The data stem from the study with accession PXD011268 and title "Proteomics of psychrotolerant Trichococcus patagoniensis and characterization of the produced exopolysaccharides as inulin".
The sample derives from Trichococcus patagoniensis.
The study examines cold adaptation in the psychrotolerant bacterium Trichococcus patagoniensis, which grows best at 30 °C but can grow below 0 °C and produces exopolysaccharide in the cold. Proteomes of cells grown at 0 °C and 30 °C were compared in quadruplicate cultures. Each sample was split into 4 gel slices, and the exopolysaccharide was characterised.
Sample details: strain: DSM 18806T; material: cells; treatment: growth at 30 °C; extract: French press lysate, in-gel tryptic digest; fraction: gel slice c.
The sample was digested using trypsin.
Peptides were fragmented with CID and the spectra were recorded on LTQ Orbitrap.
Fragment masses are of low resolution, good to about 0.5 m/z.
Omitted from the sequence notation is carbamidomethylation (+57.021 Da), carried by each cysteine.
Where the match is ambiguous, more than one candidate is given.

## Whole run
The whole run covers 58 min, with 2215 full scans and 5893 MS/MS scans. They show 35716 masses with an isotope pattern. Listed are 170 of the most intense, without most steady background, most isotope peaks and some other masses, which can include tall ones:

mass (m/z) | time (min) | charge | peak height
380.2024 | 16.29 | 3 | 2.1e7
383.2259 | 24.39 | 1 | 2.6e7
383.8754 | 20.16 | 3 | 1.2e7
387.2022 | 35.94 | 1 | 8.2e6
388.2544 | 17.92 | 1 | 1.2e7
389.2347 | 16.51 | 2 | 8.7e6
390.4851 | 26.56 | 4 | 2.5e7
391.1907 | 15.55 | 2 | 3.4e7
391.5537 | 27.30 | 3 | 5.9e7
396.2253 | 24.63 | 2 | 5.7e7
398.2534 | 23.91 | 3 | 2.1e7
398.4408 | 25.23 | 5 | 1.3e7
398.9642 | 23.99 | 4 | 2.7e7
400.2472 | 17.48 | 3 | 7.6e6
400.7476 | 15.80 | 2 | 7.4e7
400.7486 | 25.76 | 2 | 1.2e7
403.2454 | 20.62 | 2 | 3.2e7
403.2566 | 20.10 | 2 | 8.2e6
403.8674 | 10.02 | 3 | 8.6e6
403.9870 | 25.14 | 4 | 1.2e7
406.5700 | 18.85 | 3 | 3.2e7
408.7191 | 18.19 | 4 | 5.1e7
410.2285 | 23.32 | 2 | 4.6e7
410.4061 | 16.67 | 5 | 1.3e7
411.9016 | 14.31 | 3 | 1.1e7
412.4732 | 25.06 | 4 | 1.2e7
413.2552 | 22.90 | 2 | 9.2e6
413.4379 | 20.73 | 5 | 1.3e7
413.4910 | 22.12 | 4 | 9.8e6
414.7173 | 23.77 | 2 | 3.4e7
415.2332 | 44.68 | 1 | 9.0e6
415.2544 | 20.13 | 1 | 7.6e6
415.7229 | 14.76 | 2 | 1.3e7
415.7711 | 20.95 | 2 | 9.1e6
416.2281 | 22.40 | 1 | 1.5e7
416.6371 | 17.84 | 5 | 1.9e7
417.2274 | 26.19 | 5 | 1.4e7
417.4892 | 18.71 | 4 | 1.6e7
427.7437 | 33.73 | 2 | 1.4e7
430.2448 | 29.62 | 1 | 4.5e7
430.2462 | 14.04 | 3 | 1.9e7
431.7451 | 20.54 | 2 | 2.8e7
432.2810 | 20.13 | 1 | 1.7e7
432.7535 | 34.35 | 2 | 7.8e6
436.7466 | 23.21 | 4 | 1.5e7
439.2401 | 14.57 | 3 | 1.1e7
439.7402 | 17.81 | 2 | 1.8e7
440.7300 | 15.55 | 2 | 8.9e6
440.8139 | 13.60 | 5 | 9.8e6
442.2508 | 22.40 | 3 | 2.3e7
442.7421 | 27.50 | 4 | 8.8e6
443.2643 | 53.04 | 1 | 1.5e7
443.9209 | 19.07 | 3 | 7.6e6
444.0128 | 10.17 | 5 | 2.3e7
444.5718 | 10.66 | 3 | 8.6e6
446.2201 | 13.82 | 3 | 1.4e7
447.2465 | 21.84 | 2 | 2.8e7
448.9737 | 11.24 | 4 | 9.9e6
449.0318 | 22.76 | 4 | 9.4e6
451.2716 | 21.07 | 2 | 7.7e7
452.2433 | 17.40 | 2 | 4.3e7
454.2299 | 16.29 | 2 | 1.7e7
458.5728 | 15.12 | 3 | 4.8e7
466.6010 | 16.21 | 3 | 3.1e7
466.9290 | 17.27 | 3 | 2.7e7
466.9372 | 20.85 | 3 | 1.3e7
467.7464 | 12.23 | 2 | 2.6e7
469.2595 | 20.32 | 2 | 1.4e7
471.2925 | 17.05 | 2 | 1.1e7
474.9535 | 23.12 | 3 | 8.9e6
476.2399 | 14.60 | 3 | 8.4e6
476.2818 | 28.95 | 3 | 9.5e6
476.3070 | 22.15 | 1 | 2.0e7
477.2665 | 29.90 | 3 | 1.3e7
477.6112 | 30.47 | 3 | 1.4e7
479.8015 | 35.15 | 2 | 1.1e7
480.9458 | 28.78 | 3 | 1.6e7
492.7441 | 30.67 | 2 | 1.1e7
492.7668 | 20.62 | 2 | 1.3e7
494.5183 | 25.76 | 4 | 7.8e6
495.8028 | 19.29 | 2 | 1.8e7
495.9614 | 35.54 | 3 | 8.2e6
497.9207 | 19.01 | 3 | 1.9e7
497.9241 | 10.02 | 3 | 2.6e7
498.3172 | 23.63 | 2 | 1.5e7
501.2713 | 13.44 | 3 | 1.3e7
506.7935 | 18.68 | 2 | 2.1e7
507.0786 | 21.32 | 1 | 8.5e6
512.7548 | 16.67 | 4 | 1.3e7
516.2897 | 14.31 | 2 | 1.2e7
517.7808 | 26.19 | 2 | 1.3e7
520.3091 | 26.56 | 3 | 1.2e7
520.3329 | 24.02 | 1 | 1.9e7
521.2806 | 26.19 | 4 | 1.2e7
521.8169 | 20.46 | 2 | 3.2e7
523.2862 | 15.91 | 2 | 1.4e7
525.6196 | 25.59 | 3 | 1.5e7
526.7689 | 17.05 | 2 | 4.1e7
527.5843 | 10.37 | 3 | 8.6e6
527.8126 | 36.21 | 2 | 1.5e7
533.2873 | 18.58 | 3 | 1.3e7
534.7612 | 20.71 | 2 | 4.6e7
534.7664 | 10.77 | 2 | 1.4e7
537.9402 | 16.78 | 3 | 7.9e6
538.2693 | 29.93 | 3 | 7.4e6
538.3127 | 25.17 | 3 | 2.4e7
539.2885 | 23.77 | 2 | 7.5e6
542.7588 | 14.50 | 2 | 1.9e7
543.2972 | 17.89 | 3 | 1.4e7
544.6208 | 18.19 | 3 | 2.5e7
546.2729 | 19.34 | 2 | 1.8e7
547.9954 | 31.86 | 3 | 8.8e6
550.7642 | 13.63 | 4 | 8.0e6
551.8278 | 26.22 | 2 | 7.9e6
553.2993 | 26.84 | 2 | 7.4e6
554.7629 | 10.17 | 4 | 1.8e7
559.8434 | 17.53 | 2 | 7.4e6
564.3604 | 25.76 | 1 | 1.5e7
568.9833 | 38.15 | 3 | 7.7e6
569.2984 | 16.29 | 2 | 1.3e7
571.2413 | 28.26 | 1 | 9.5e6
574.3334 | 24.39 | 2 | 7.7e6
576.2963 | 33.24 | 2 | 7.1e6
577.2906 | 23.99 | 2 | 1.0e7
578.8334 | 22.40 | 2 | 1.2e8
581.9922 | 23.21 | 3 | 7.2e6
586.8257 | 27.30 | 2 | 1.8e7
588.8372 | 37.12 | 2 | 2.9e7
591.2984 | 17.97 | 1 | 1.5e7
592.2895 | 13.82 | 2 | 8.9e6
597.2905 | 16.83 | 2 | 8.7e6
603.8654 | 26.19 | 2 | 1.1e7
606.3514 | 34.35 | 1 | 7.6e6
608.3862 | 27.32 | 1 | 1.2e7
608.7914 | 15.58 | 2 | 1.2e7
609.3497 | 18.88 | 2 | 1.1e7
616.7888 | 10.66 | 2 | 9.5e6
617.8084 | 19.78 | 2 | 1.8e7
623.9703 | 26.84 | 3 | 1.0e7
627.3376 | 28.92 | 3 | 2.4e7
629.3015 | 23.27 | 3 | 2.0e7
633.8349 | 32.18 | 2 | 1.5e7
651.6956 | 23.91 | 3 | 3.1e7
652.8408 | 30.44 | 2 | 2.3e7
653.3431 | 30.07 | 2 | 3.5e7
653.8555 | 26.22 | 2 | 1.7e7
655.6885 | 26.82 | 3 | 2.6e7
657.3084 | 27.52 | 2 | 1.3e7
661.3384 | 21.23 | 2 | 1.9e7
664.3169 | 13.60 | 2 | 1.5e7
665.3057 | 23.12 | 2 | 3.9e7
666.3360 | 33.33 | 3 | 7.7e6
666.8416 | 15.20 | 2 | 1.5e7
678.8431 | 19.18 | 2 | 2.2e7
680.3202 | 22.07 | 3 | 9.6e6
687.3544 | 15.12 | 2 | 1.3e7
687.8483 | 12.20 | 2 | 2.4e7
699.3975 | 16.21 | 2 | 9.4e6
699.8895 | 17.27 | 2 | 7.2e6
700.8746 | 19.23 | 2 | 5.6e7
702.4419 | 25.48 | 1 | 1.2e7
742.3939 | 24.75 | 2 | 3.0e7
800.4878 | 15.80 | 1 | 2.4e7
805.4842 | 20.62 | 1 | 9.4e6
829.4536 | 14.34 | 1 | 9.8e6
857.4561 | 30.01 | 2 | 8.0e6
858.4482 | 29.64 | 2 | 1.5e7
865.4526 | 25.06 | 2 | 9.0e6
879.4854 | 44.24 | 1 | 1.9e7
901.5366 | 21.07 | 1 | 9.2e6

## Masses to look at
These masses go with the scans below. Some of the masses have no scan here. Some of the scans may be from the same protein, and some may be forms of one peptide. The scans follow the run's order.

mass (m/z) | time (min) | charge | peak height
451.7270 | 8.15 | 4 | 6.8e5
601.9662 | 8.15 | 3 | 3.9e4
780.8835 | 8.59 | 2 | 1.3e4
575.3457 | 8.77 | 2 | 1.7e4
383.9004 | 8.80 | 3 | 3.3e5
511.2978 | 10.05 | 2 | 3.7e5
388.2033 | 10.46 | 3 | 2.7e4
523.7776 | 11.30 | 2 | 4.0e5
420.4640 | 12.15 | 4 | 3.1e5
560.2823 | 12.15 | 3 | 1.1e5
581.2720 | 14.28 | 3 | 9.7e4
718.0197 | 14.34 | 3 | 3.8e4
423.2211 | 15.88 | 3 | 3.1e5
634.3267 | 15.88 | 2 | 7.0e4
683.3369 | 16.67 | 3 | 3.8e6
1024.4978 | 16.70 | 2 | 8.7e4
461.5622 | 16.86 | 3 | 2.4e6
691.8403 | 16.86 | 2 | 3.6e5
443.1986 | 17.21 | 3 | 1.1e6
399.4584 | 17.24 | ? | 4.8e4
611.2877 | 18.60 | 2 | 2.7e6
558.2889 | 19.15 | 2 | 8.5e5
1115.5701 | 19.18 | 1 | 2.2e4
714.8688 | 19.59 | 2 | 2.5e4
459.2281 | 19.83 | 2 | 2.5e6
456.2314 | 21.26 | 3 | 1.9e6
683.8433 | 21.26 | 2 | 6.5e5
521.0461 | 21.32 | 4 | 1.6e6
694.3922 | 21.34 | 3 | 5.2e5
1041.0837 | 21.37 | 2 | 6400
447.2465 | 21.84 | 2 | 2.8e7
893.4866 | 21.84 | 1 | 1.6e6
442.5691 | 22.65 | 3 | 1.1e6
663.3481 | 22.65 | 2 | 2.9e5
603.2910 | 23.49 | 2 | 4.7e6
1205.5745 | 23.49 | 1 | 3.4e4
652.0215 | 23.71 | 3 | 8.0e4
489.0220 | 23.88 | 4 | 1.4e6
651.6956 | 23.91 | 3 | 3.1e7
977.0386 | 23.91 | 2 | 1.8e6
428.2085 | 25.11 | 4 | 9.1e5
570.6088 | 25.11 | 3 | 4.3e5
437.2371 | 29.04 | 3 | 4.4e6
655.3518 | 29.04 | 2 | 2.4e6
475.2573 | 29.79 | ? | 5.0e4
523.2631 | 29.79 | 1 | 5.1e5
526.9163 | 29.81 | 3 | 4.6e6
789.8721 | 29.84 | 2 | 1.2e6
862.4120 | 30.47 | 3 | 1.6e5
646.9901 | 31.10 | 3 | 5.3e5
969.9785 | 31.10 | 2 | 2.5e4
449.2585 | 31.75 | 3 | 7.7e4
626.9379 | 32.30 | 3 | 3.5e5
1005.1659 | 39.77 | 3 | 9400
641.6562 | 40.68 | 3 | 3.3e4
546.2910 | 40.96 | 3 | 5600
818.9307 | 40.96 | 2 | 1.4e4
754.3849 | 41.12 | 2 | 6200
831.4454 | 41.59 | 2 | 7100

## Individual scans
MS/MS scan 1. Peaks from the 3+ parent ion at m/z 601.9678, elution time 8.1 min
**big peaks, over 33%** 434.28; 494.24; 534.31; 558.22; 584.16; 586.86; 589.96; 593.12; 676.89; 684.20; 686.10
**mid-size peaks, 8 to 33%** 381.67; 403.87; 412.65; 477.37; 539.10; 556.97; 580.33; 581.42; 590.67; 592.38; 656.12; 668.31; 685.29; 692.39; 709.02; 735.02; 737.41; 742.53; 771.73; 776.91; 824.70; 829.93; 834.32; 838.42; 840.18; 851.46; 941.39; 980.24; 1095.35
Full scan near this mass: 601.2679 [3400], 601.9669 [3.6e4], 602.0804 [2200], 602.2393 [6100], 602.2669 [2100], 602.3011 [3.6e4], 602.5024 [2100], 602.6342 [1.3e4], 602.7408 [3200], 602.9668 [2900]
Peak annotations: 412.65 [b7++], 434.28 [y4], 477.37 [b8++], 494.24 [b4], 534.31 [b9++], 581.42 [b5], 656.12 [y12++], 676.89 [b12-H2O++], 686.10 [b12++], 692.39 [b6-NH3], 737.41 [y7], 742.53 [b13++], 776.91 [b14-H2O++], 851.46 [y8], 1095.35 [y10]
First choice: SRHISKDENTSDLSSK, 99%
Protein: Beta-ketoacyl-[acyl-carrier-protein] synthase III (fabH, A0A2T5IKG6)

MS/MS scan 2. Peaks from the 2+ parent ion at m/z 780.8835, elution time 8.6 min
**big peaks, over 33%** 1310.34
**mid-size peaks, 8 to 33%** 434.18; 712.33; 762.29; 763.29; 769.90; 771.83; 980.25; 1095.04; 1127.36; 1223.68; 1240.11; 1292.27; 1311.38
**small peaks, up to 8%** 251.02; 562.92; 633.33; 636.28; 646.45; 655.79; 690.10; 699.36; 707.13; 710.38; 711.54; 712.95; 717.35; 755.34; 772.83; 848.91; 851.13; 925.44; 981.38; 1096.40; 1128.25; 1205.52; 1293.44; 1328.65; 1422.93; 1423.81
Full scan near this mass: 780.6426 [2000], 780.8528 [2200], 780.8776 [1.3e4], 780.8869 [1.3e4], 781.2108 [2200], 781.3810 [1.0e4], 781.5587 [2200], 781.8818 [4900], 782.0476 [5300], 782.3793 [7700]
Relative to scan 1, the neutral mass is about 243.13 Da lighter. Recurring here: scan 1's y4, y8 and y10. Shifted by that mass: that scan's b4 to 251.02 (b2 here).
Peak annotations: 251.02 [b2], 434.18 [y4], 562.92 [b5-H2O], 636.28 [y6], 710.38 [b6], 712.33 [y13++], 771.83 [prec-H2O++], 851.13 [y8], 925.44 [b8], 980.25 [y9], 981.38 [y9 M+1], 1095.04 [y10], 1127.36 [b10], 1128.25 [b10 M+1], 1205.52 [y11-H2O], 1223.68 [y11], 1240.11 [b11], 1292.27 [y12-H2O], 1310.34 [y12], 1311.38 [y12 M+1]
First choice: HISKDENTSDLSSK, 99%
Protein: Beta-ketoacyl-[acyl-carrier-protein] synthase III (fabH, A0A2T5IKG6)

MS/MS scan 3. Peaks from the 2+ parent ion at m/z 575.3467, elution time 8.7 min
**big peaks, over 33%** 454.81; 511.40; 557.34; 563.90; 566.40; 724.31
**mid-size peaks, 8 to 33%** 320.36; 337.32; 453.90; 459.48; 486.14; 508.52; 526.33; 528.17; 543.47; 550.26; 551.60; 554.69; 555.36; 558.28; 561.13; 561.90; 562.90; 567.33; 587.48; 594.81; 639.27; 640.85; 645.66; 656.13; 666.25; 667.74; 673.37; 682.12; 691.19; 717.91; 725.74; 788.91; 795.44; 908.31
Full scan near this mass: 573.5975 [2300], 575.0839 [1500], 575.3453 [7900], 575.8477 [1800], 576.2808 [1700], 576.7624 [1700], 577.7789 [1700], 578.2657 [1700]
Peak annotations: 337.32 [b3-H2O or b6-H2O++], 454.81 [y8++], 511.40 [y9++], 566.40 [prec-H2O++], 673.37 [b6-H2O], 691.19 [b6], 724.31 [y6], 795.44 [y7], 908.31 [y8]
First choice: KILAHQANVR, 99%
Protein: Beta-ketoacyl-[acyl-carrier-protein] synthase III (fabH, A0A2T5IKG6)

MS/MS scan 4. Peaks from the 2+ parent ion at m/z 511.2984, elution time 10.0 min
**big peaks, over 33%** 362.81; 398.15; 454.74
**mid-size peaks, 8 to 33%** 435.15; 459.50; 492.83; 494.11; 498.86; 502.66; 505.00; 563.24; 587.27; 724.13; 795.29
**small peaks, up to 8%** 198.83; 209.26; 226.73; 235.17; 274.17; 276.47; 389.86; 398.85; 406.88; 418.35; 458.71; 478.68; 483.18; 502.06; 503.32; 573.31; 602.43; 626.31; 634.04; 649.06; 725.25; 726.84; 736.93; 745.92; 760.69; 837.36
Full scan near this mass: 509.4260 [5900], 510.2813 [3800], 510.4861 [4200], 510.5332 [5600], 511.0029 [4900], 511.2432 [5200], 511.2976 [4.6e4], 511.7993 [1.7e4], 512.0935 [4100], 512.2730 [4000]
Against scan 3, the neutral mass is about 128.10 Da lighter. The peaks in common include scan 3's y6, y7 and y8++. Shifted by that mass: that scan's b6 to 563.24 (b5 here).
Peak annotations: 274.17 [y2], 362.81 [y6++], 398.15 [y7++], 435.15 [b4], 454.74 [y8++], 563.24 [b5], 587.27 [y5], 724.13 [y6], 725.25 [y6 M+1], 795.29 [y7]
First choice: ILAHQANVR, 99%
Protein: Beta-ketoacyl-[acyl-carrier-protein] synthase III (fabH, A0A2T5IKG6)

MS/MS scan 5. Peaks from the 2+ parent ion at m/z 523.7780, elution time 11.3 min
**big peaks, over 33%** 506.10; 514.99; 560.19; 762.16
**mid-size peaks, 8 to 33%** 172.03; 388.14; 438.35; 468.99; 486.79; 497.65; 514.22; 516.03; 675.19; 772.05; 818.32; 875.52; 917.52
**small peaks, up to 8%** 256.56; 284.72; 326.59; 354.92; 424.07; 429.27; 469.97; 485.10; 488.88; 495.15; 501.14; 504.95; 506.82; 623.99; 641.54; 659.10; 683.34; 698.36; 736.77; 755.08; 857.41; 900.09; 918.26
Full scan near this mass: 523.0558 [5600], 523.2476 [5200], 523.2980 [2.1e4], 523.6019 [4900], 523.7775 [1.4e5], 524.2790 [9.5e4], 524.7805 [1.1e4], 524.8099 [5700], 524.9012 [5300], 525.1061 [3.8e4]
Peak annotations: 172.03 [b2], 354.92 [b4-NH3], 388.14 [y3], 438.35 [y8++], 468.99 [b5-H2O], 485.10 [y4-H2O], 495.15 [y9++], 514.99 [prec-H2O++], 560.19 [y5], 659.10 [b7], 675.19 [y6], 755.08 [b8-NH3], 762.16 [y7], 772.05 [b8], 857.41 [y8-H2O], 875.52 [y8], 900.09 [b9]
First choice: GNLSDGDLKK, 99%
Protein: Beta-ketoacyl-[acyl-carrier-protein] synthase III (fabH, A0A2T5IKG6)

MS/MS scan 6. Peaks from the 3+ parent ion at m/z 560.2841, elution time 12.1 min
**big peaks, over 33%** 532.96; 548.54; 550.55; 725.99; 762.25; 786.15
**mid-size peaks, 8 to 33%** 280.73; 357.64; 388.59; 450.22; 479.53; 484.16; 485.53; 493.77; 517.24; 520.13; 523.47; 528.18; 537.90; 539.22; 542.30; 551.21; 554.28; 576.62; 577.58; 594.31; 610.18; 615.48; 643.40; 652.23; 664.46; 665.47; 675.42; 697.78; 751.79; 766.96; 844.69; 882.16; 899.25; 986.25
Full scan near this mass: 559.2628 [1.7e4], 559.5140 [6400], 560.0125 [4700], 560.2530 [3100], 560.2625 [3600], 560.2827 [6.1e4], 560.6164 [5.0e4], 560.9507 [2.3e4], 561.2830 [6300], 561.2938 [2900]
Peak annotations: 280.73 [y5++], 450.22 [b8-H2O++], 493.77 [b9-H2O++], 652.23 [y12++], 675.42 [y6], 725.99 [y13++], 762.25 [y7]
First choice: EVM[+15.9949]EKGNLSDGDLKK, 99%
Protein: Beta-ketoacyl-[acyl-carrier-protein] synthase III (fabH, A0A2T5IKG6)

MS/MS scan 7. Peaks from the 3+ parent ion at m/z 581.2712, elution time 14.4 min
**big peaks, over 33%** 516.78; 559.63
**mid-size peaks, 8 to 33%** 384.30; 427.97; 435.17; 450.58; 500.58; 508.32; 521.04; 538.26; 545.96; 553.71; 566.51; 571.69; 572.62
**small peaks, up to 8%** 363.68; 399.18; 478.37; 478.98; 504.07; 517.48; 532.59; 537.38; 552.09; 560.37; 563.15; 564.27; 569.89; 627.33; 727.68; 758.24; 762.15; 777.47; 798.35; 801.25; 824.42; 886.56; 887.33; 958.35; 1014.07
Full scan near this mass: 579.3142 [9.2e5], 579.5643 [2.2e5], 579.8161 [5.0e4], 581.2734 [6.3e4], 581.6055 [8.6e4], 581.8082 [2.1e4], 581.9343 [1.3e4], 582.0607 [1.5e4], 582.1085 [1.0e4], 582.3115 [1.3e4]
Peak annotations: 384.30 [y6++], 399.18 [b3], 500.58 [y13+++], 538.26 [y14+++], 553.71 [b10++], 627.33 [b11++], 824.42 [y7]
First choice: ELRDM[+15.9949]TGVGMM[+15.9949]DAKR, 80%; alternatively ELRDM[+15.9949]TGVGM[+15.9949]MDAKR, 10%
Protein: Elongation factor Ts (tsf, A0A2T5IK99)

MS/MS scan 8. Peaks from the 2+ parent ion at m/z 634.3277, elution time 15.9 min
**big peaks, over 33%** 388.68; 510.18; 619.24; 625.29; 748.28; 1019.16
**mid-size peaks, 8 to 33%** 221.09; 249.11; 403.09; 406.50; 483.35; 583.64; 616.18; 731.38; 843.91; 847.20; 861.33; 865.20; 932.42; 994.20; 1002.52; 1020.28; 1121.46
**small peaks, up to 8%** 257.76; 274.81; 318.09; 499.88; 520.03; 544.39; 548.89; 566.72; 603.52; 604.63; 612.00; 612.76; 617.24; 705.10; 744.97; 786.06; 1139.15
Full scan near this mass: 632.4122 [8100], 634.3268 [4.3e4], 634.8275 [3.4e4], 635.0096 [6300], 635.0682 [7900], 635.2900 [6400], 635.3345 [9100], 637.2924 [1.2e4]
Peak annotations: 221.09 [a2], 249.11 [b2], 318.09 [b3-H2O], 403.09 [y3], 510.18 [y9++], 520.03 [b5], 583.64 [y10++], 619.24 [y5], 625.29 [prec-H2O++], 731.38 [y6-NH3], 748.28 [y6], 847.20 [b8-H2O], 861.33 [y7], 865.20 [b8], 932.42 [y8], 1002.52 [y9-NH3], 1019.16 [y9], 1020.28 [y9 M+1], 1121.46 [b10]
First choice: TFSAIETDKQK, 90%
Protein: SagB-type dehydrogenase family enzyme (C8U37_10860, A0A2T5IL14)

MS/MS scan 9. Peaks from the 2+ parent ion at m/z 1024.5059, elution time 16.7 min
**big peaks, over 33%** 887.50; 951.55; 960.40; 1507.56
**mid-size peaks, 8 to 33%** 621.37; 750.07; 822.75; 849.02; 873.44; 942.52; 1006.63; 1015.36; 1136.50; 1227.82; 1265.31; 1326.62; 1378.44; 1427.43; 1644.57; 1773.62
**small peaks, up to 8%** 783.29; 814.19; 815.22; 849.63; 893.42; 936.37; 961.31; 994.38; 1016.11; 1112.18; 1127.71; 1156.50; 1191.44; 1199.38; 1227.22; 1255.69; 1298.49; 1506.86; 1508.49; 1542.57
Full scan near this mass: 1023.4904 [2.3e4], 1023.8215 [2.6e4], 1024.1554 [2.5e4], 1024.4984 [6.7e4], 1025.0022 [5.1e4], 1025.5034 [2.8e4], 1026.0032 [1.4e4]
Peak annotations: 621.37 [b5], 750.07 [b6], 783.29 [y6], 822.75 [b14++], 849.02 [b7], 849.63 [y14++], 887.50 [b15++], 893.42 [y15++], 936.37 [b8], 951.55 [b16++], 1015.36 [prec-H2O++], 1112.18 [y9], 1136.50 [b10], 1199.38 [y10], 1265.31 [b11], 1298.49 [y11], 1378.44 [b12], 1427.43 [y12], 1507.56 [b13], 1508.49 [b13 M+1], 1542.57 [y13], 1644.57 [b14], 1773.62 [b15]
First choice: YVSRDEVSAEELEHEKK, 99%
Protein: Elongation factor Ts (tsf, A0A2T5IK99)

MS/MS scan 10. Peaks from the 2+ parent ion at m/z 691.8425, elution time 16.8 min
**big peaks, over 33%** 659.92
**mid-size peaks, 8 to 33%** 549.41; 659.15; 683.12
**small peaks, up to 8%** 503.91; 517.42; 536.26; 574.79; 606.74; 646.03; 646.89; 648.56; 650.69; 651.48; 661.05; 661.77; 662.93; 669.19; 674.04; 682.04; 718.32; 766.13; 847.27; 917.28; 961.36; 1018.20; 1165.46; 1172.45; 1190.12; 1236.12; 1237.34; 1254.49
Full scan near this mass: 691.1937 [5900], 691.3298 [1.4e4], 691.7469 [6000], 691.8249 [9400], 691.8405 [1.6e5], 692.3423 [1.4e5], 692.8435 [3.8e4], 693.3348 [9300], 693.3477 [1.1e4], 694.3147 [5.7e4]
Peak annotations: 549.41 [y9++], 847.27 [b7], 1165.46 [b10]
First choice: AVDYLRENGM[+15.9949]AK, 99%
Protein: Elongation factor Ts (tsf, A0A2T5IK99)

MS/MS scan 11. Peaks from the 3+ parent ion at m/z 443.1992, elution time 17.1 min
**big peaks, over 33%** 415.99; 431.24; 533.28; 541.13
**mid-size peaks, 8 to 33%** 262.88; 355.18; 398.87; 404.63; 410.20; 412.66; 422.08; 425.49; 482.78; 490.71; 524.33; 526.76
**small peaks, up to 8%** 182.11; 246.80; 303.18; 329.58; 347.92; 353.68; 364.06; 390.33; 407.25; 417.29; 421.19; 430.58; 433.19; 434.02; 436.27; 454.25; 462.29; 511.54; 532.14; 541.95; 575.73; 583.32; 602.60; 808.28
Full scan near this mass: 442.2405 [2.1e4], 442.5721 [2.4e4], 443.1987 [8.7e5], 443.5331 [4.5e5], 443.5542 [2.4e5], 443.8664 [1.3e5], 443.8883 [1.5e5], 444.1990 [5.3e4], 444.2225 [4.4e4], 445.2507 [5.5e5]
Peak annotations: 262.88 [b2], 303.18 [y2], 364.06 [b3], 404.63 [y7++], 421.19 [b4], 454.25 [y8++], 482.78 [y9++], 524.33 [y10-H2O++], 533.28 [y10++], 808.28 [y7]
First choice: DM[+15.9949]TGVGMMDAKR, 80%; alternatively DMTGVGM[+15.9949]MDAKR, 5%
Protein: Elongation factor Ts (tsf, A0A2T5IK99)

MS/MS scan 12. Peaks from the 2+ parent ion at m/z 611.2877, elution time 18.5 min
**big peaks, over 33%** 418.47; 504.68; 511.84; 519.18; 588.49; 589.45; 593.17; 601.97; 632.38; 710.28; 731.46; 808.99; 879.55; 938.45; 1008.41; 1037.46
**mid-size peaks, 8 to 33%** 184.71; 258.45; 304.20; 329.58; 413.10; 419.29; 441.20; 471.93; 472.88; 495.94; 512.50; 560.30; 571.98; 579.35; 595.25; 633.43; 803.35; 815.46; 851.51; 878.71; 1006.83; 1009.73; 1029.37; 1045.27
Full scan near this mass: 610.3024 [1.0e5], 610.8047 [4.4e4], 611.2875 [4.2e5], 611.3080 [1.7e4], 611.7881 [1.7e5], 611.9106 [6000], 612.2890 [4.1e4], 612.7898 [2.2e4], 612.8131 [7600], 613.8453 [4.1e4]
Peak annotations: 413.10 [b4], 512.50 [b5], 519.18 [y9++], 595.25 [y5], 601.97 [prec-H2O++], 710.28 [y6], 938.45 [y8], 1037.46 [y9]
First choice: ALVEVDGDM[+15.9949]EK, 99%
Protein: Elongation factor Ts (tsf, A0A2T5IK99)

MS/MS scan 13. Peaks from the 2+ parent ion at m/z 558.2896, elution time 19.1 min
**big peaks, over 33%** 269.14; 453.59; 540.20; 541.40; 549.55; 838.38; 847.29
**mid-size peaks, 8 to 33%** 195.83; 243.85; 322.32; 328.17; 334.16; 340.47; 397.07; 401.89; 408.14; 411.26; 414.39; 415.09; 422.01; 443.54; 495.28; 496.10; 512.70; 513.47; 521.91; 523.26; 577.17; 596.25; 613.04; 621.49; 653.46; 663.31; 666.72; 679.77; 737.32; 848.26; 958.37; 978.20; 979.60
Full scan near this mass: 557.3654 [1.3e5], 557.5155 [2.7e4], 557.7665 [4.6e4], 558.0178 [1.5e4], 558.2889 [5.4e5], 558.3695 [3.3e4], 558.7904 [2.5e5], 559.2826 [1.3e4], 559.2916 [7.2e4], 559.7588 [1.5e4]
Peak annotations: 269.14 [b2], 322.32 [b3-H2O], 549.55 [prec-H2O++], 663.31 [y6], 737.32 [b7], 838.38 [b8], 847.29 [y8], 848.26 [y8 M+1]
First choice: HMALVANTMK, 99%
Protein: Beta-ketoacyl-[acyl-carrier-protein] synthase III (fabH, A0A2T5IKG6)

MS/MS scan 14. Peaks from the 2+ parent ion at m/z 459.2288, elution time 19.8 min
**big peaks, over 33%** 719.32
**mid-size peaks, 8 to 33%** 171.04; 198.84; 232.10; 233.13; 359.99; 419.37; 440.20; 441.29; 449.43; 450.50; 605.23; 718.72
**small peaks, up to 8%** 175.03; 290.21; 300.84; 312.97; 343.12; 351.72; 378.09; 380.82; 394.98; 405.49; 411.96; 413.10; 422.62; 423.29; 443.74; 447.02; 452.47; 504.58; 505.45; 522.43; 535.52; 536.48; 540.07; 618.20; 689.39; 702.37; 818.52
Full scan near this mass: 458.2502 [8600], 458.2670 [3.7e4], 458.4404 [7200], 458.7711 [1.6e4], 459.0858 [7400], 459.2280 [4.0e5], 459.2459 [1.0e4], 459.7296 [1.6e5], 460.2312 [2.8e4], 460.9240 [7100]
Peak annotations: 171.04 [a2], 175.03 [y1], 198.84 [b2], 290.21 [y2], 359.99 [y5++], 419.37 [y3], 450.50 [prec-H2O++], 605.23 [y4], 702.37 [y5-NH3], 719.32 [y5], 818.52 [y6]
First choice: VVNWEDR, 99%
Protein: Beta-ketoacyl-[acyl-carrier-protein] synthase III (fabH, A0A2T5IKG6)

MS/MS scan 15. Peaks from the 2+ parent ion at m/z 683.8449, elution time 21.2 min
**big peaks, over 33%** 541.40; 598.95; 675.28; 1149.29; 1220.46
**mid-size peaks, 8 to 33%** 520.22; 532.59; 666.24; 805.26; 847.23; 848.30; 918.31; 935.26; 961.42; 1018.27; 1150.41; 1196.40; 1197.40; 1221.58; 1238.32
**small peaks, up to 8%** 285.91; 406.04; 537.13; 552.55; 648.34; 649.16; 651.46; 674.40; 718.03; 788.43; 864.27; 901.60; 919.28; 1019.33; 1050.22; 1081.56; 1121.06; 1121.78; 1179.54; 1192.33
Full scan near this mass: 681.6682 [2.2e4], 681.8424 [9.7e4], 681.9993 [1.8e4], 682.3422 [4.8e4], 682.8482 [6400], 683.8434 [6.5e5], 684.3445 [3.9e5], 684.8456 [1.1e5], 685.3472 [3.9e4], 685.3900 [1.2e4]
Against scan 10, this peptide measures about 16.00 Da lighter. The peaks in common include that scan's b7. Moved by the same mass, divided by the ion's charge: that scan's b10 to 1149.29, y9++ to 541.40.
Peak annotations: 285.91 [b3], 406.04 [y4], 520.22 [y5], 541.40 [y9++], 598.95 [y10++], 648.34 [y11++], 805.26 [y7], 847.23 [b7], 848.30 [b7 M+1], 918.31 [y8], 919.28 [y8 M+1], 961.42 [b8], 1018.27 [b9], 1019.33 [b9 M+1], 1081.56 [y9], 1149.29 [b10], 1150.41 [b10 M+1], 1179.54 [y10-NH3], 1192.33 [a11], 1196.40 [y10], 1197.40 [y10 M+1], 1220.46 [b11], 1221.58 [b11 M+1]
First choice: AVDYLRENGMAK, 99%
Protein: Elongation factor Ts (tsf, A0A2T5IK99)

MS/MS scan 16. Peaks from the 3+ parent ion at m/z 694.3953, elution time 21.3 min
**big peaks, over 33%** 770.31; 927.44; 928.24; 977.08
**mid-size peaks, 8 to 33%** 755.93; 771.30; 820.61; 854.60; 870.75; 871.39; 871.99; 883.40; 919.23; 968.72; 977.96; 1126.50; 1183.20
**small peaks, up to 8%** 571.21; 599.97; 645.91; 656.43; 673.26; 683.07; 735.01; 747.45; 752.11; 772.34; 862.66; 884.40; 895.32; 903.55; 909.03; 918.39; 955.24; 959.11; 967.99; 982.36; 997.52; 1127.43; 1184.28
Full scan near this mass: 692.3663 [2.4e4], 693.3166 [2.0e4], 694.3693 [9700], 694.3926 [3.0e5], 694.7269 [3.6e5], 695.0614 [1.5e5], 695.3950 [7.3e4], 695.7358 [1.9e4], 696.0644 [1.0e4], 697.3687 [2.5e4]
Peak annotations: 571.21 [b5], 673.26 [y6], 755.93 [y14++], 770.31 [y7 or b7], 820.61 [y15++], 870.75 [y16++], 883.40 [b8], 884.40 [b8 M+1], 903.55 [b17++], 918.39 [y17-H2O++], 927.44 [y17++], 977.08 [y18++], 997.52 [b9], 1126.50 [b10], 1127.43 [b10 M+1]
First choice: KVLTEQALNEGKPANIVEK, 99%
Protein: Elongation factor Ts (tsf, A0A2T5IK99)

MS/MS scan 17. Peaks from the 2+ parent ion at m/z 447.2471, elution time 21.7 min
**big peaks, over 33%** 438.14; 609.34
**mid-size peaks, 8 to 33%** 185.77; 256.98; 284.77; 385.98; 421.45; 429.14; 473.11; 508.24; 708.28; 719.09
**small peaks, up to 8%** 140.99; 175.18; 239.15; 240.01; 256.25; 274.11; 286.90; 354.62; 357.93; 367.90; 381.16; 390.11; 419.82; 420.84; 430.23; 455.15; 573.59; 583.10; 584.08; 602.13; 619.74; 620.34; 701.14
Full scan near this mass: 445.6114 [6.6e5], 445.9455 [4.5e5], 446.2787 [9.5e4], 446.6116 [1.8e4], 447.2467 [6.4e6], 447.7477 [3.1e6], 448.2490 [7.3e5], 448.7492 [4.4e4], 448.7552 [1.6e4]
Peak annotations: 175.18 [y1], 185.77 [b3], 256.98 [y2-NH3 or a4], 274.11 [y2], 284.77 [b4], 354.62 [y6++], 367.90 [b5-H2O], 381.16 [y7-H2O++], 385.98 [b5], 390.11 [y7++], 421.45 [y3], 438.14 [prec-H2O++], 455.15 [b6-H2O], 473.11 [b6], 508.24 [y4], 609.34 [y5], 620.34 [b7], 701.14 [b8-H2O], 708.28 [y6], 719.09 [b8]
First choice: GGAVTSFVR, 99%
Protein: Elongation factor Ts (tsf, A0A2T5IK99)

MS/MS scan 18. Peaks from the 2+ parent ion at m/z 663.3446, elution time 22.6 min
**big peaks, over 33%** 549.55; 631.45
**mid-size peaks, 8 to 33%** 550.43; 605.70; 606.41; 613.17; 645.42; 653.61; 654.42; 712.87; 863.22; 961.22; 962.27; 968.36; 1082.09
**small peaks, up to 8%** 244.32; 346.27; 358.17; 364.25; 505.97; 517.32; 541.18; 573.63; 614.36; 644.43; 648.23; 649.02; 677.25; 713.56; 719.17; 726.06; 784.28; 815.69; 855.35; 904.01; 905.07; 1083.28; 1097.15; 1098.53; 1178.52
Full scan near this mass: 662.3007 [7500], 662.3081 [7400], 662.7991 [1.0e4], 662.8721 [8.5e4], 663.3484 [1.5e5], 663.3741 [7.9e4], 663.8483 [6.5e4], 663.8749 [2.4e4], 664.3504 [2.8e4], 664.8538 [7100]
Peak annotations: 358.17 [y3], 549.55 [y10++], 605.70 [y11++], 613.17 [y6], 614.36 [y6 M+1], 654.42 [prec-H2O++], 712.87 [b6], 726.06 [y7], 784.28 [b7], 855.35 [b8], 863.22 [y8], 968.36 [b9], 1082.09 [b10], 1083.28 [b10 M+1]
First choice: DISM[+15.9949]HIAAINPK, 90%
Protein: Elongation factor Ts (tsf, A0A2T5IK99)

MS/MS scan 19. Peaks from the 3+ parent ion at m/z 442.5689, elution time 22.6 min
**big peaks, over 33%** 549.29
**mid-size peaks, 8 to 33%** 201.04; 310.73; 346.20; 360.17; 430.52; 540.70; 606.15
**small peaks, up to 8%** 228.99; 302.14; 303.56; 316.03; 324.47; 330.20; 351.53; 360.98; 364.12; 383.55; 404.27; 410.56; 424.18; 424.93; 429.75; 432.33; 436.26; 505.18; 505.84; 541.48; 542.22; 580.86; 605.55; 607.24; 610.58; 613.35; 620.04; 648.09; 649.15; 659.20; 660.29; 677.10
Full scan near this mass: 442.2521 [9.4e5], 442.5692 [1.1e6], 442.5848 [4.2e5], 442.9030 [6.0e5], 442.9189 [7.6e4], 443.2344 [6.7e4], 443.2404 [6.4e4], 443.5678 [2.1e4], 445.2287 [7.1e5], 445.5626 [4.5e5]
Same neutral mass as scan 18, at another charge and at about the same time. Shared peaks include that scan's y6, y10++ and y11++.
Peak annotations: 201.04 [a2], 228.99 [b2], 316.03 [b3], 505.84 [y9++], 540.70 [y10-NH3++ or y10-H2O++], 542.22 [y5], 549.29 [y10++], 606.15 [y11++], 613.35 [y6]
First choice: DISM[+15.9949]HIAAINPK, 99%
Protein: Elongation factor Ts (tsf, A0A2T5IK99)

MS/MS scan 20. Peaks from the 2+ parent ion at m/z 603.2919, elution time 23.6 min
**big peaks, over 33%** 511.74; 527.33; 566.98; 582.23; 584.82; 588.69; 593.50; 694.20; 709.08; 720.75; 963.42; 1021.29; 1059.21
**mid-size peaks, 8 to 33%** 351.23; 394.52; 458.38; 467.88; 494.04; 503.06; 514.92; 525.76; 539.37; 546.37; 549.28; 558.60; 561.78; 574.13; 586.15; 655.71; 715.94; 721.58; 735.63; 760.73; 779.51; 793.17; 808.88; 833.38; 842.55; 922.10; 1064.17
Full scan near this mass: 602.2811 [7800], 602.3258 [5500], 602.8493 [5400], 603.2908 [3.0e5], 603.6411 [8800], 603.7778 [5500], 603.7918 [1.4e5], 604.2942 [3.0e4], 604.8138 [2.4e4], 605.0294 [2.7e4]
Relative to scan 12, the neutral mass is about 15.99 Da lighter. Moved by the same mass: scan 12's y6 to 694.20, y8 to 922.10, y9 to 1021.29.
Peak annotations: 494.04 [b5-H2O], 694.20 [y6], 793.17 [y7], 922.10 [y8], 1021.29 [y9], 1059.21 [b10]
First choice: ALVEVDGDMEK, 98%
Protein: Elongation factor Ts (tsf, A0A2T5IK99)

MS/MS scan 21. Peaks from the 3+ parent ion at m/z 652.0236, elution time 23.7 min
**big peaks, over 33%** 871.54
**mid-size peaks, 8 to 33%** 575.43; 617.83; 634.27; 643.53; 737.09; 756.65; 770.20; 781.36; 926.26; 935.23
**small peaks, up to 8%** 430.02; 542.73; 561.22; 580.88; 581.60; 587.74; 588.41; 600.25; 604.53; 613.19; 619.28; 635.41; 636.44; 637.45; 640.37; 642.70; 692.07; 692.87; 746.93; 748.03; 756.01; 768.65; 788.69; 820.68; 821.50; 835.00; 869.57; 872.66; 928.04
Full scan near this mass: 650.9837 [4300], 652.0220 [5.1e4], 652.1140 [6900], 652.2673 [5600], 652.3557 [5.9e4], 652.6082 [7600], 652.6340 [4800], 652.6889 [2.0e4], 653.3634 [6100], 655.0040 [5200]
Peak annotations: 756.65 [y14++], 770.20 [y7], 781.36 [b15-H2O++], 871.54 [y16++], 928.04 [y17++]
First choice: VLTEQALN[+0.9840]EGKPANIVEK, 80%; alternatively VLTEQ[+0.9840]ALNEGKPANIVEK, 10%; alternatively VLTEQALNEGKPAN[+0.9840]IVEK, 5%
Protein: Elongation factor Ts (tsf, A0A2T5IK99)

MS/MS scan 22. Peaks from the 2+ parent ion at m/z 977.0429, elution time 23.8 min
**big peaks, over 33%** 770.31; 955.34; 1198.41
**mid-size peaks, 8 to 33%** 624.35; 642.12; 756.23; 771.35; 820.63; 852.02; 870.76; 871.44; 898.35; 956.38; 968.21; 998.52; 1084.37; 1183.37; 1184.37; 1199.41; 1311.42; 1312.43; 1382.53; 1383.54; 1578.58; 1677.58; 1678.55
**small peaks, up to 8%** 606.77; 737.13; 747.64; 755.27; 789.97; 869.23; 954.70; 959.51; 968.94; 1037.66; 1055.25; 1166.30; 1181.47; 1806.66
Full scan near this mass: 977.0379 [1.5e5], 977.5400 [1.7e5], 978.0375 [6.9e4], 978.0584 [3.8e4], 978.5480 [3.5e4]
Against scan 16, the neutral mass is about 128.09 Da lighter. Recurring here: that scan's y14++, y15++ and y16++. Moved by the same mass: scan 16's b8 to 755.27 (b7 here), b9 to 869.23 (b8 here).
Peak annotations: 642.12 [b6], 737.13 [b7-H2O], 755.27 [b7], 756.23 [y14++], 770.31 [y7], 771.35 [y7 M+1], 820.63 [y15++], 869.23 [b8], 870.76 [y16++], 898.35 [y8], 955.34 [y9], 956.38 [y9 M+1], 1055.25 [b10], 1084.37 [y10], 1166.30 [b11-NH3], 1181.47 [y11-NH3], 1183.37 [b11], 1184.37 [b11 M+1], 1198.41 [y11], 1199.41 [y11 M+1], 1311.42 [y12], 1312.43 [y12 M+1], 1382.53 [y13], 1383.54 [y13 M+1], 1578.58 [b15], 1677.58 [b16], 1678.55 [b16 M+1], 1806.66 [b17]
First choice: VLTEQALNEGKPANIVEK, 99%
Protein: Elongation factor Ts (tsf, A0A2T5IK99)

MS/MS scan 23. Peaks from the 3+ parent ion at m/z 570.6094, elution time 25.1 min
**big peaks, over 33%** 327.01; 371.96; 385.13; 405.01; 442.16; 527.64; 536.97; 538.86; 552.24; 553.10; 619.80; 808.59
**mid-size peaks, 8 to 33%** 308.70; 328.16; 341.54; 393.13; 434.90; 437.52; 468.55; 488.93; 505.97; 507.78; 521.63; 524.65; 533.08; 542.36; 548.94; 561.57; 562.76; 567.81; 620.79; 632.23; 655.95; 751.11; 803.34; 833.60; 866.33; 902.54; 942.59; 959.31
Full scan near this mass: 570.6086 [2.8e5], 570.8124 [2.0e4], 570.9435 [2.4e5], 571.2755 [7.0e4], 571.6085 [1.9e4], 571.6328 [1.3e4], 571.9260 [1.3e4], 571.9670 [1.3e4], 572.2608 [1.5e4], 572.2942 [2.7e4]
Peak annotations: 405.01 [y7++], 527.64 [y14+++], 536.97 [b10-H2O++], 803.34 [b7], 808.59 [y7], 902.54 [b8]
First choice: ELRDMTGVGMMDAKR, 98%
Protein: Elongation factor Ts (tsf, A0A2T5IK99)

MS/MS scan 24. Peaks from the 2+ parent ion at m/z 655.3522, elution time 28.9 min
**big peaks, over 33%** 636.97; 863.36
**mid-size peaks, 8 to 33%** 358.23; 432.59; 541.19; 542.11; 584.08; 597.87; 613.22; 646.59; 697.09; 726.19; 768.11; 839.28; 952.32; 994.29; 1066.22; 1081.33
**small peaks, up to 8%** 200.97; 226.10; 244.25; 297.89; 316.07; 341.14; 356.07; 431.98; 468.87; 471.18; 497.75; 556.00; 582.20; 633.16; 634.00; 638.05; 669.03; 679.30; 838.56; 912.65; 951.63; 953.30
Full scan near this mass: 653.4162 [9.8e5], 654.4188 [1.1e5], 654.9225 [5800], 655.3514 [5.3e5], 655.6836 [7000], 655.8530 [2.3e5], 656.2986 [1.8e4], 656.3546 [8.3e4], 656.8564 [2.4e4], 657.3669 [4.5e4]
Compared with scan 18, the neutral mass is about 15.98 Da lighter. The peaks in common include scan 18's y3, y6, y7 and y8. Moved by the same mass: that scan's b6 to 697.09, b7 to 768.11, b8 to 839.28, b9 to 952.32, b10 to 1066.22.
Peak annotations: 200.97 [a2], 226.10 [y2-H2O], 244.25 [y2], 297.89 [b3-H2O], 316.07 [b3], 341.14 [y3-NH3], 358.23 [y3], 432.59 [y8++], 471.18 [y4], 497.75 [y9++], 541.19 [y10++], 556.00 [a5], 582.20 [b11++], 584.08 [b5], 597.87 [y11++], 613.22 [y6], 679.30 [b6-H2O], 697.09 [b6], 726.19 [y7], 768.11 [b7], 839.28 [b8], 863.36 [y8], 952.32 [b9], 953.30 [b9 M+1], 994.29 [y9], 1066.22 [b10], 1081.33 [y10]
First choice: DISMHIAAINPK, 99%
Protein: Elongation factor Ts (tsf, A0A2T5IK99)

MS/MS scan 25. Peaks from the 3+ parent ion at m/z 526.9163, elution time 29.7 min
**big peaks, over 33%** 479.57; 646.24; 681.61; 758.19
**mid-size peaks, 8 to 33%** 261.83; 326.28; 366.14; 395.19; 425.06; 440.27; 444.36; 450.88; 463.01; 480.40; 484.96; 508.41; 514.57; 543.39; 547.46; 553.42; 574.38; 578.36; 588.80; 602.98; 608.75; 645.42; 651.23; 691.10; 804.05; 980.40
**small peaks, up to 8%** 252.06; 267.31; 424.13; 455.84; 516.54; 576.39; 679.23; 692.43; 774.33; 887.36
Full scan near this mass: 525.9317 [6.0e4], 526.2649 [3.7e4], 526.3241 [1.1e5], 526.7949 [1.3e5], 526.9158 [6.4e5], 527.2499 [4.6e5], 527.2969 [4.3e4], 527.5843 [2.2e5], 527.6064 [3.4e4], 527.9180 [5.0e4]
Peak annotations: 366.14 [b8-H2O++], 479.57 [y9++], 553.42 [y10++], 588.80 [y11++], 646.24 [y12++ or b12++], 681.61 [y13++]
First choice: TDADAFGAYLHQGGR, 98%
Protein: Elongation factor Ts (tsf, A0A2T5IK99)

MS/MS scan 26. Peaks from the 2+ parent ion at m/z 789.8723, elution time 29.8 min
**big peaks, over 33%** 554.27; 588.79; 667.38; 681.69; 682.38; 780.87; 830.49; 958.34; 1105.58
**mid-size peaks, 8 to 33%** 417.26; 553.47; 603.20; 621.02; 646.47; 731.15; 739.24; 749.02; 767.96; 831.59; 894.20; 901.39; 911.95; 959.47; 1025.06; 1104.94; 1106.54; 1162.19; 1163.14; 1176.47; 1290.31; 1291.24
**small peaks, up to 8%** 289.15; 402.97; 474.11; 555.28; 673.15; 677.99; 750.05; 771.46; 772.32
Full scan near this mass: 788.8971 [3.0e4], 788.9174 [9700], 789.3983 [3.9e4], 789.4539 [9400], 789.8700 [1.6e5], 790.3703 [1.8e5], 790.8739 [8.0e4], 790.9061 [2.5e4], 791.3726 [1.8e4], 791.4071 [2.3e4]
Same neutral mass as scan 25, at another charge and at about the same time. Recurring here: that scan's y10++, y11++ and y13++.
Peak annotations: 289.15 [y3], 402.97 [b4], 417.26 [y4], 474.11 [b5], 553.47 [y10++], 554.27 [y5], 555.28 [y5 M+1], 588.79 [y11++], 603.20 [b6-H2O], 621.02 [b6], 646.47 [y12++], 667.38 [y6], 677.99 [b7], 681.69 [y13++], 731.15 [b8-H2O], 739.24 [y14++], 749.02 [b8], 750.05 [b8 M+1], 780.87 [prec-H2O++], 830.49 [y7], 831.59 [y7 M+1], 894.20 [b9-H2O], 901.39 [y8], 958.34 [y9], 959.47 [y9 M+1], 1105.58 [y10], 1106.54 [y10 M+1], 1162.19 [b11], 1163.14 [b11 M+1], 1176.47 [y11], 1290.31 [b12], 1291.24 [b12 M+1]
First choice: TDADAFGAYLHQGGR, 99%
Protein: Elongation factor Ts (tsf, A0A2T5IK99)

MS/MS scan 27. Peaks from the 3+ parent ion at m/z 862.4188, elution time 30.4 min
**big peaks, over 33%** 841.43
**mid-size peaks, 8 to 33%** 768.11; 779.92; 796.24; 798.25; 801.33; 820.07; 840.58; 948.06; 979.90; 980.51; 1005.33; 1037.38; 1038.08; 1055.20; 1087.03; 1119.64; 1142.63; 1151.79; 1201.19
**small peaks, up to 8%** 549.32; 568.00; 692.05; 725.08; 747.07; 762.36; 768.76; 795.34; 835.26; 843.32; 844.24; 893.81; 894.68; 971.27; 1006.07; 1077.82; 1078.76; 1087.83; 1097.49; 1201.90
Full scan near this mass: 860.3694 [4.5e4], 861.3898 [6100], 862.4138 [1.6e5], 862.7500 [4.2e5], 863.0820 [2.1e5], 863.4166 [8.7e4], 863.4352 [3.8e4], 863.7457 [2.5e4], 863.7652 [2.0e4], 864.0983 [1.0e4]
Peak annotations: 549.32 [y9++], 747.07 [y13-H2O++], 768.11 [y20+++], 801.33 [y21+++], 893.81 [y15++], 979.90 [y17++], 1037.38 [y18++], 1087.03 [y19++], 1097.49 [y9], 1142.63 [y20-H2O++], 1151.79 [y20++], 1201.19 [y21++]
First choice: ALVEVDGDM[+15.9949]EKAVDYLRENGM[+15.9949]AK, 90%
Protein: Elongation factor Ts (tsf, A0A2T5IK99)

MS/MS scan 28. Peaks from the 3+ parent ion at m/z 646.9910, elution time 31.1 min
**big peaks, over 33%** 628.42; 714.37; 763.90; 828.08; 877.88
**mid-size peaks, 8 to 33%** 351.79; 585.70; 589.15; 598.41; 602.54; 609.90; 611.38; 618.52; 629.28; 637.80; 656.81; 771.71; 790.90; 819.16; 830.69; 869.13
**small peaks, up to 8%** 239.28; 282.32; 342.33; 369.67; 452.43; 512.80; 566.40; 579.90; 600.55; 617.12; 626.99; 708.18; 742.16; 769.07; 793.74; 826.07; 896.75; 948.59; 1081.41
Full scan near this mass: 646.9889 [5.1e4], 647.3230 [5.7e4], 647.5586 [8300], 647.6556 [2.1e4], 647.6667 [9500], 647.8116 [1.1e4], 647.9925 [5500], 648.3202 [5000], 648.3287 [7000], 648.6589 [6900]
Compared with scan 27, this peptide measures about 646.28 Da lighter. Moved by the same mass, divided by the ion's charge: that scan's y17++ to 656.81 (y11++ here), y18++ to 714.37 (y12++ here), y19++ to 763.90 (y13++ here), y21++ to 877.88 (y15++ here), y21+++ to 585.70 (y15+++ here).
Peak annotations: 566.40 [y4], 585.70 [y15+++], 602.54 [b11++], 628.42 [y10++], 637.80 [b12++], 656.81 [y11++], 714.37 [y12++], 763.90 [y13++], 828.08 [y14++], 869.13 [y15-H2O++], 877.88 [y15++]
First choice: ALVEVDGDM[+15.9949]EKAVDYLR, 99%
Protein: Elongation factor Ts (tsf, A0A2T5IK99)

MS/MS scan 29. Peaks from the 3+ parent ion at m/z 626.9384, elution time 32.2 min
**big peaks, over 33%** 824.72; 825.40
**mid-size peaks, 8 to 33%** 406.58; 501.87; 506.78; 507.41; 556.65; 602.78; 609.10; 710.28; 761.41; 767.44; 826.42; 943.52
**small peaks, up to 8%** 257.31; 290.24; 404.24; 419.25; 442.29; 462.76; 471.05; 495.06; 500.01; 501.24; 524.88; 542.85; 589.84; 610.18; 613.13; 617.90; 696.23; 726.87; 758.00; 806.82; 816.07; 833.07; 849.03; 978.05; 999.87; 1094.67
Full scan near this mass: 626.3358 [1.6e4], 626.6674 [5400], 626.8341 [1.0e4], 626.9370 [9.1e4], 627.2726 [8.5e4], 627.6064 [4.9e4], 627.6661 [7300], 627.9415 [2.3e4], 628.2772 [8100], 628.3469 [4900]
Peak annotations: 404.24 [y4], 406.58 [y8++], 506.78 [y10++], 556.65 [y11++], 710.28 [y13++], 767.44 [y14++], 824.72 [y15++ or b15++]
First choice: TEDDCFVAEALHSDGGR, 99%
Protein: Beta-ketoacyl-[acyl-carrier-protein] synthase III (fabH, A0A2T5IKG6)

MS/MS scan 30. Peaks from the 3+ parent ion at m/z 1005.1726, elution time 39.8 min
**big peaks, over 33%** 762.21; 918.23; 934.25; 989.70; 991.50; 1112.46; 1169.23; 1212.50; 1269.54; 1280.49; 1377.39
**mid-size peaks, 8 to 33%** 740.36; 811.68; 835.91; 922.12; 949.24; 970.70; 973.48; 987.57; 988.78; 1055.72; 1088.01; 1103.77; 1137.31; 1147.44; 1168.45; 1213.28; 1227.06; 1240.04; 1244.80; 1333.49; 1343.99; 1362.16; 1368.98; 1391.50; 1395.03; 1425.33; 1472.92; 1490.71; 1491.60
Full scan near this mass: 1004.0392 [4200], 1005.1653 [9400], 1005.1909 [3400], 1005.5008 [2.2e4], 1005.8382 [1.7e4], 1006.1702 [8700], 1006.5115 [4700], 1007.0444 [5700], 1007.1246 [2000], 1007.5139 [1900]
Peak annotations: 740.36 [y7], 762.21 [y14++], 811.68 [y15++], 934.25 [y17++], 973.48 [b17++], 1055.72 [y19++], 1088.01 [b19++], 1112.46 [y20++], 1137.31 [b20++], 1147.44 [b10], 1169.23 [y21++], 1212.50 [y22++], 1269.54 [y23++], 1280.49 [y12], 1333.49 [y24++], 1362.16 [b24++], 1377.39 [y25++], 1391.50 [b12], 1490.71 [b13], 1491.60 [b13 M+1]
First choice: FLSEISLNDQPFVKDPDQTVSQYAGSK, 99%
Protein: Elongation factor Ts (tsf, A0A2T5IK99)

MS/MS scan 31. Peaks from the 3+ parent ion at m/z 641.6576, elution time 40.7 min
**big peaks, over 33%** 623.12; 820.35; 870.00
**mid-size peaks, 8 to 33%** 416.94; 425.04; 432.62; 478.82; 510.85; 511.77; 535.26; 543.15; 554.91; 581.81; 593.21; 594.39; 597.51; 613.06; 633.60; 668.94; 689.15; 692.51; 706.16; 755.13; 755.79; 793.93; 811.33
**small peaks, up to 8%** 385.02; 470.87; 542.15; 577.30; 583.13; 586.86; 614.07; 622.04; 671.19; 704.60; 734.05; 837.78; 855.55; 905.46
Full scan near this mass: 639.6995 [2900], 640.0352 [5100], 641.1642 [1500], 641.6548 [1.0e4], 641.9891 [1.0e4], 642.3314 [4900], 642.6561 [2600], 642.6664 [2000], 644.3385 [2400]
Compared with scan 28, the neutral mass is about 16.00 Da lighter. Shifted by that mass, divided by the ion's charge: that scan's b11++ to 594.39, y13++ to 755.79, y14++ to 820.35, y15++ to 870.00.
Peak annotations: 594.39 [b11++], 755.79 [y13++], 820.35 [y14++], 870.00 [y15++]
First choice: ALVEVDGDMEKAVDYLR, 90%
Protein: Elongation factor Ts (tsf, A0A2T5IK99)

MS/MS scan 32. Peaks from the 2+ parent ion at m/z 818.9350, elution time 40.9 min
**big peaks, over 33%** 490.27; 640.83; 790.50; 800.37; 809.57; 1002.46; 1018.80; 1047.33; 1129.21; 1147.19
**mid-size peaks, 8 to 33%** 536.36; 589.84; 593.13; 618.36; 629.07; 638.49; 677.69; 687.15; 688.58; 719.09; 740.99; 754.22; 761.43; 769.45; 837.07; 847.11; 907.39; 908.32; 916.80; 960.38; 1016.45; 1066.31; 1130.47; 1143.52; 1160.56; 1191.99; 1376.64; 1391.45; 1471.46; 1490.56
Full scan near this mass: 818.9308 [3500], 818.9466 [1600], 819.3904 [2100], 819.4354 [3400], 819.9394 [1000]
Relative to scan 30, this peptide measures about 1376.64 Da lighter. The peaks in common include that scan's b10, b12 and b13. Shifted by that mass, divided by the ion's charge: that scan's y25++ to 688.58 (y12++ here).
Peak annotations: 490.27 [y4], 618.36 [y5], 688.58 [y12++], 790.50 [b7], 809.57 [prec-H2O++], 847.11 [y7], 960.38 [y8], 1047.33 [y9], 1130.47 [b10-NH3], 1143.52 [y10-NH3], 1147.19 [b10], 1160.56 [y10], 1376.64 [y12], 1391.45 [b12], 1490.56 [b13]
First choice: FLSEISLNDQPFVK, 99%
Protein: Elongation factor Ts (tsf, A0A2T5IK99)

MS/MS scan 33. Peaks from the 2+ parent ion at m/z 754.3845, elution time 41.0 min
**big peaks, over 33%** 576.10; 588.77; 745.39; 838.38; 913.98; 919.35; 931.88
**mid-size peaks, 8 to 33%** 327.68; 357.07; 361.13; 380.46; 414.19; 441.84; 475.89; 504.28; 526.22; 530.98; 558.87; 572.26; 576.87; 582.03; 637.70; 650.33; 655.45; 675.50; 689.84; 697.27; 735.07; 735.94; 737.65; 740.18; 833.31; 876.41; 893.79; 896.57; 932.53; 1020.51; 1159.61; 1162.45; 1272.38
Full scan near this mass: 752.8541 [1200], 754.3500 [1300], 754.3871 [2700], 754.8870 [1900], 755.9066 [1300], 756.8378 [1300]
Peak annotations: 576.10 [y5], 675.50 [y6], 745.39 [prec-H2O++], 833.31 [b7], 919.35 [y8], 932.53 [b8], 1162.45 [y10], 1272.38 [b11-H2O]
First choice: MTLDQPFVPNFAK, 90%
Protein: SagB-type dehydrogenase family enzyme (C8U37_10860, A0A2T5IL14)

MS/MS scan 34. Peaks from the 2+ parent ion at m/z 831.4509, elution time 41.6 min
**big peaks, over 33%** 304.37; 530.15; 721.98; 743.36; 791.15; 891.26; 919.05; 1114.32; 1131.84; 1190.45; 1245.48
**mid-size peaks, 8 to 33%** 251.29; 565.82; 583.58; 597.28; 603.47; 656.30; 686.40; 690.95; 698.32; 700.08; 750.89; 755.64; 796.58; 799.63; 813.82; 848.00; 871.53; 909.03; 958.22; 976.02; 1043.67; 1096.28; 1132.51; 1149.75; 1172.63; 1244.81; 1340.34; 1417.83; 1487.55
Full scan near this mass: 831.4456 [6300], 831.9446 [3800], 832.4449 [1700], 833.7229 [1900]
Peak annotations: 530.15 [y4], 686.40 [y6], 743.36 [y7], 791.15 [b8], 871.53 [y9], 958.22 [b11-H2O], 1043.67 [y11], 1114.32 [b13-H2O], 1132.51 [b13], 1190.45 [y12], 1245.48 [b14], 1487.55 [b16]
First choice: STAVLFGDGAGGVLLER, 99%
Protein: Beta-ketoacyl-[acyl-carrier-protein] synthase III (fabH, A0A2T5IKG6)

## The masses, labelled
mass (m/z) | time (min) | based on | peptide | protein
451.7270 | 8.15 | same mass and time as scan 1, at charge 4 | SRHISKDENTSDLSSK | fabH
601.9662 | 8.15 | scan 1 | SRHISKDENTSDLSSK | fabH
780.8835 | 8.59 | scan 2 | HISKDENTSDLSSK | fabH
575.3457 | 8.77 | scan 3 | KILAHQANVR | fabH
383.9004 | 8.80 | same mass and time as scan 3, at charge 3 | KILAHQANVR | fabH
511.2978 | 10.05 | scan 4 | ILAHQANVR | fabH
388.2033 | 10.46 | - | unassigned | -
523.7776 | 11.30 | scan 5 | GNLSDGDLKK | fabH
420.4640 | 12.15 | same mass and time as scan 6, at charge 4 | EVM[+15.9949]EKGNLSDGDLKK | fabH
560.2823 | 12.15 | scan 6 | EVM[+15.9949]EKGNLSDGDLKK | fabH
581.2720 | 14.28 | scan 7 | ELRDM[+15.9949]TGVGMM[+15.9949]DAKR (site uncertain) | tsf
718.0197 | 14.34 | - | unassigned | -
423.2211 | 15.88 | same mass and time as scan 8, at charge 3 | TFSAIETDKQK | SagB-type dehydrogenase family enzyme (A0A2T5IL14)
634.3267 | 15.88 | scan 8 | TFSAIETDKQK | SagB-type dehydrogenase family enzyme (A0A2T5IL14)
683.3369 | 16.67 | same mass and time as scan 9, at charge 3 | YVSRDEVSAEELEHEKK | tsf
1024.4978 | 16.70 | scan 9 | YVSRDEVSAEELEHEKK | tsf
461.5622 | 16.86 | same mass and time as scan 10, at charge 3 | AVDYLRENGM[+15.9949]AK | tsf
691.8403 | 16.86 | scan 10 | AVDYLRENGM[+15.9949]AK | tsf
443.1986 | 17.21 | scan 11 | DM[+15.9949]TGVGMMDAKR (site uncertain) | tsf
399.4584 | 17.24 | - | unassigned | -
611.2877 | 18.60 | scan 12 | ALVEVDGDM[+15.9949]EK | tsf
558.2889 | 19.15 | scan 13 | HMALVANTMK | fabH
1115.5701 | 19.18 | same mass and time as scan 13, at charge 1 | HMALVANTMK | fabH
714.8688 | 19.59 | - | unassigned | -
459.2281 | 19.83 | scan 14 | VVNWEDR | fabH
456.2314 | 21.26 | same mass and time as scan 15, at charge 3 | AVDYLRENGMAK | tsf
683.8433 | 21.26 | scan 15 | AVDYLRENGMAK | tsf
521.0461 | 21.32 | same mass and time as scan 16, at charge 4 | KVLTEQALNEGKPANIVEK | tsf
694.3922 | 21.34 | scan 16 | KVLTEQALNEGKPANIVEK | tsf
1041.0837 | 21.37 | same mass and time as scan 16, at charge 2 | KVLTEQALNEGKPANIVEK | tsf
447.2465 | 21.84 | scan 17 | GGAVTSFVR | tsf
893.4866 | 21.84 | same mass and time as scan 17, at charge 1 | GGAVTSFVR | tsf
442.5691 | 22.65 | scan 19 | DISM[+15.9949]HIAAINPK | tsf
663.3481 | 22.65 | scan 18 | DISM[+15.9949]HIAAINPK | tsf
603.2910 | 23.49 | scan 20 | ALVEVDGDMEK | tsf
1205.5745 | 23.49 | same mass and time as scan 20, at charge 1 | ALVEVDGDMEK | tsf
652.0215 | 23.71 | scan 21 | VLTEQALN[+0.9840]EGKPANIVEK (site uncertain) | tsf
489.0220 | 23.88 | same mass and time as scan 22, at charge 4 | VLTEQALNEGKPANIVEK | tsf
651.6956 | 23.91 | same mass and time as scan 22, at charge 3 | VLTEQALNEGKPANIVEK | tsf
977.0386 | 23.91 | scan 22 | VLTEQALNEGKPANIVEK | tsf
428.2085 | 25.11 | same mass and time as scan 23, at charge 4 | ELRDMTGVGMMDAKR | tsf
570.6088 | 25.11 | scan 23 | ELRDMTGVGMMDAKR | tsf
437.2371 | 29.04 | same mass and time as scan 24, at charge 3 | DISMHIAAINPK | tsf
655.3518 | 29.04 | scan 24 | DISMHIAAINPK | tsf
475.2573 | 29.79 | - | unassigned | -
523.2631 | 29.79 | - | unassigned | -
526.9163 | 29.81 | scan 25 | TDADAFGAYLHQGGR | tsf
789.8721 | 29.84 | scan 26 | TDADAFGAYLHQGGR | tsf
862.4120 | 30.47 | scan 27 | ALVEVDGDM[+15.9949]EKAVDYLRENGM[+15.9949]AK | tsf
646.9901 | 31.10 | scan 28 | ALVEVDGDM[+15.9949]EKAVDYLR | tsf
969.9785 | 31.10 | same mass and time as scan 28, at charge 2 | ALVEVDGDM[+15.9949]EKAVDYLR | tsf
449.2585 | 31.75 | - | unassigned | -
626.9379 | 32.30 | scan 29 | TEDDCFVAEALHSDGGR | fabH
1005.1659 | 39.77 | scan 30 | FLSEISLNDQPFVKDPDQTVSQYAGSK | tsf
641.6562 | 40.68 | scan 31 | ALVEVDGDMEKAVDYLR | tsf
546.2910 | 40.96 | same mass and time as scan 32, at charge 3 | FLSEISLNDQPFVK | tsf
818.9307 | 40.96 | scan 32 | FLSEISLNDQPFVK | tsf
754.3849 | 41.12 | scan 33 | MTLDQPFVPNFAK | SagB-type dehydrogenase family enzyme (A0A2T5IL14)
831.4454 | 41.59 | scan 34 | STAVLFGDGAGGVLLER | fabH

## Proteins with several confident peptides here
- Scans 1, 2, 3, 4, 5, 6, 13, 14, 29 and 34: 10 peptides of Beta-ketoacyl-[acyl-carrier-protein] synthase III (fabH, A0A2T5IKG6). These scans cover residues 43-58, 146-196 and 233-256 of its 327 residues.
- Scans 7, 9, 10, 11, 12, 15, 16, 17, 18, 19, 20, 21, 22, 23, 24, 25, 26, 27, 28, 30, 31 and 32: 14 peptides of Elongation factor Ts (tsf, A0A2T5IK99). These scans cover residues 11-48, 147-161, 179-225 and 234-269 of its 293 residues.
- Scans 8 and 33: 2 peptides of SagB-type dehydrogenase family enzyme (C8U37_10860, A0A2T5IL14). These scans cover residues 17-27 and 157-169 of its 258 residues.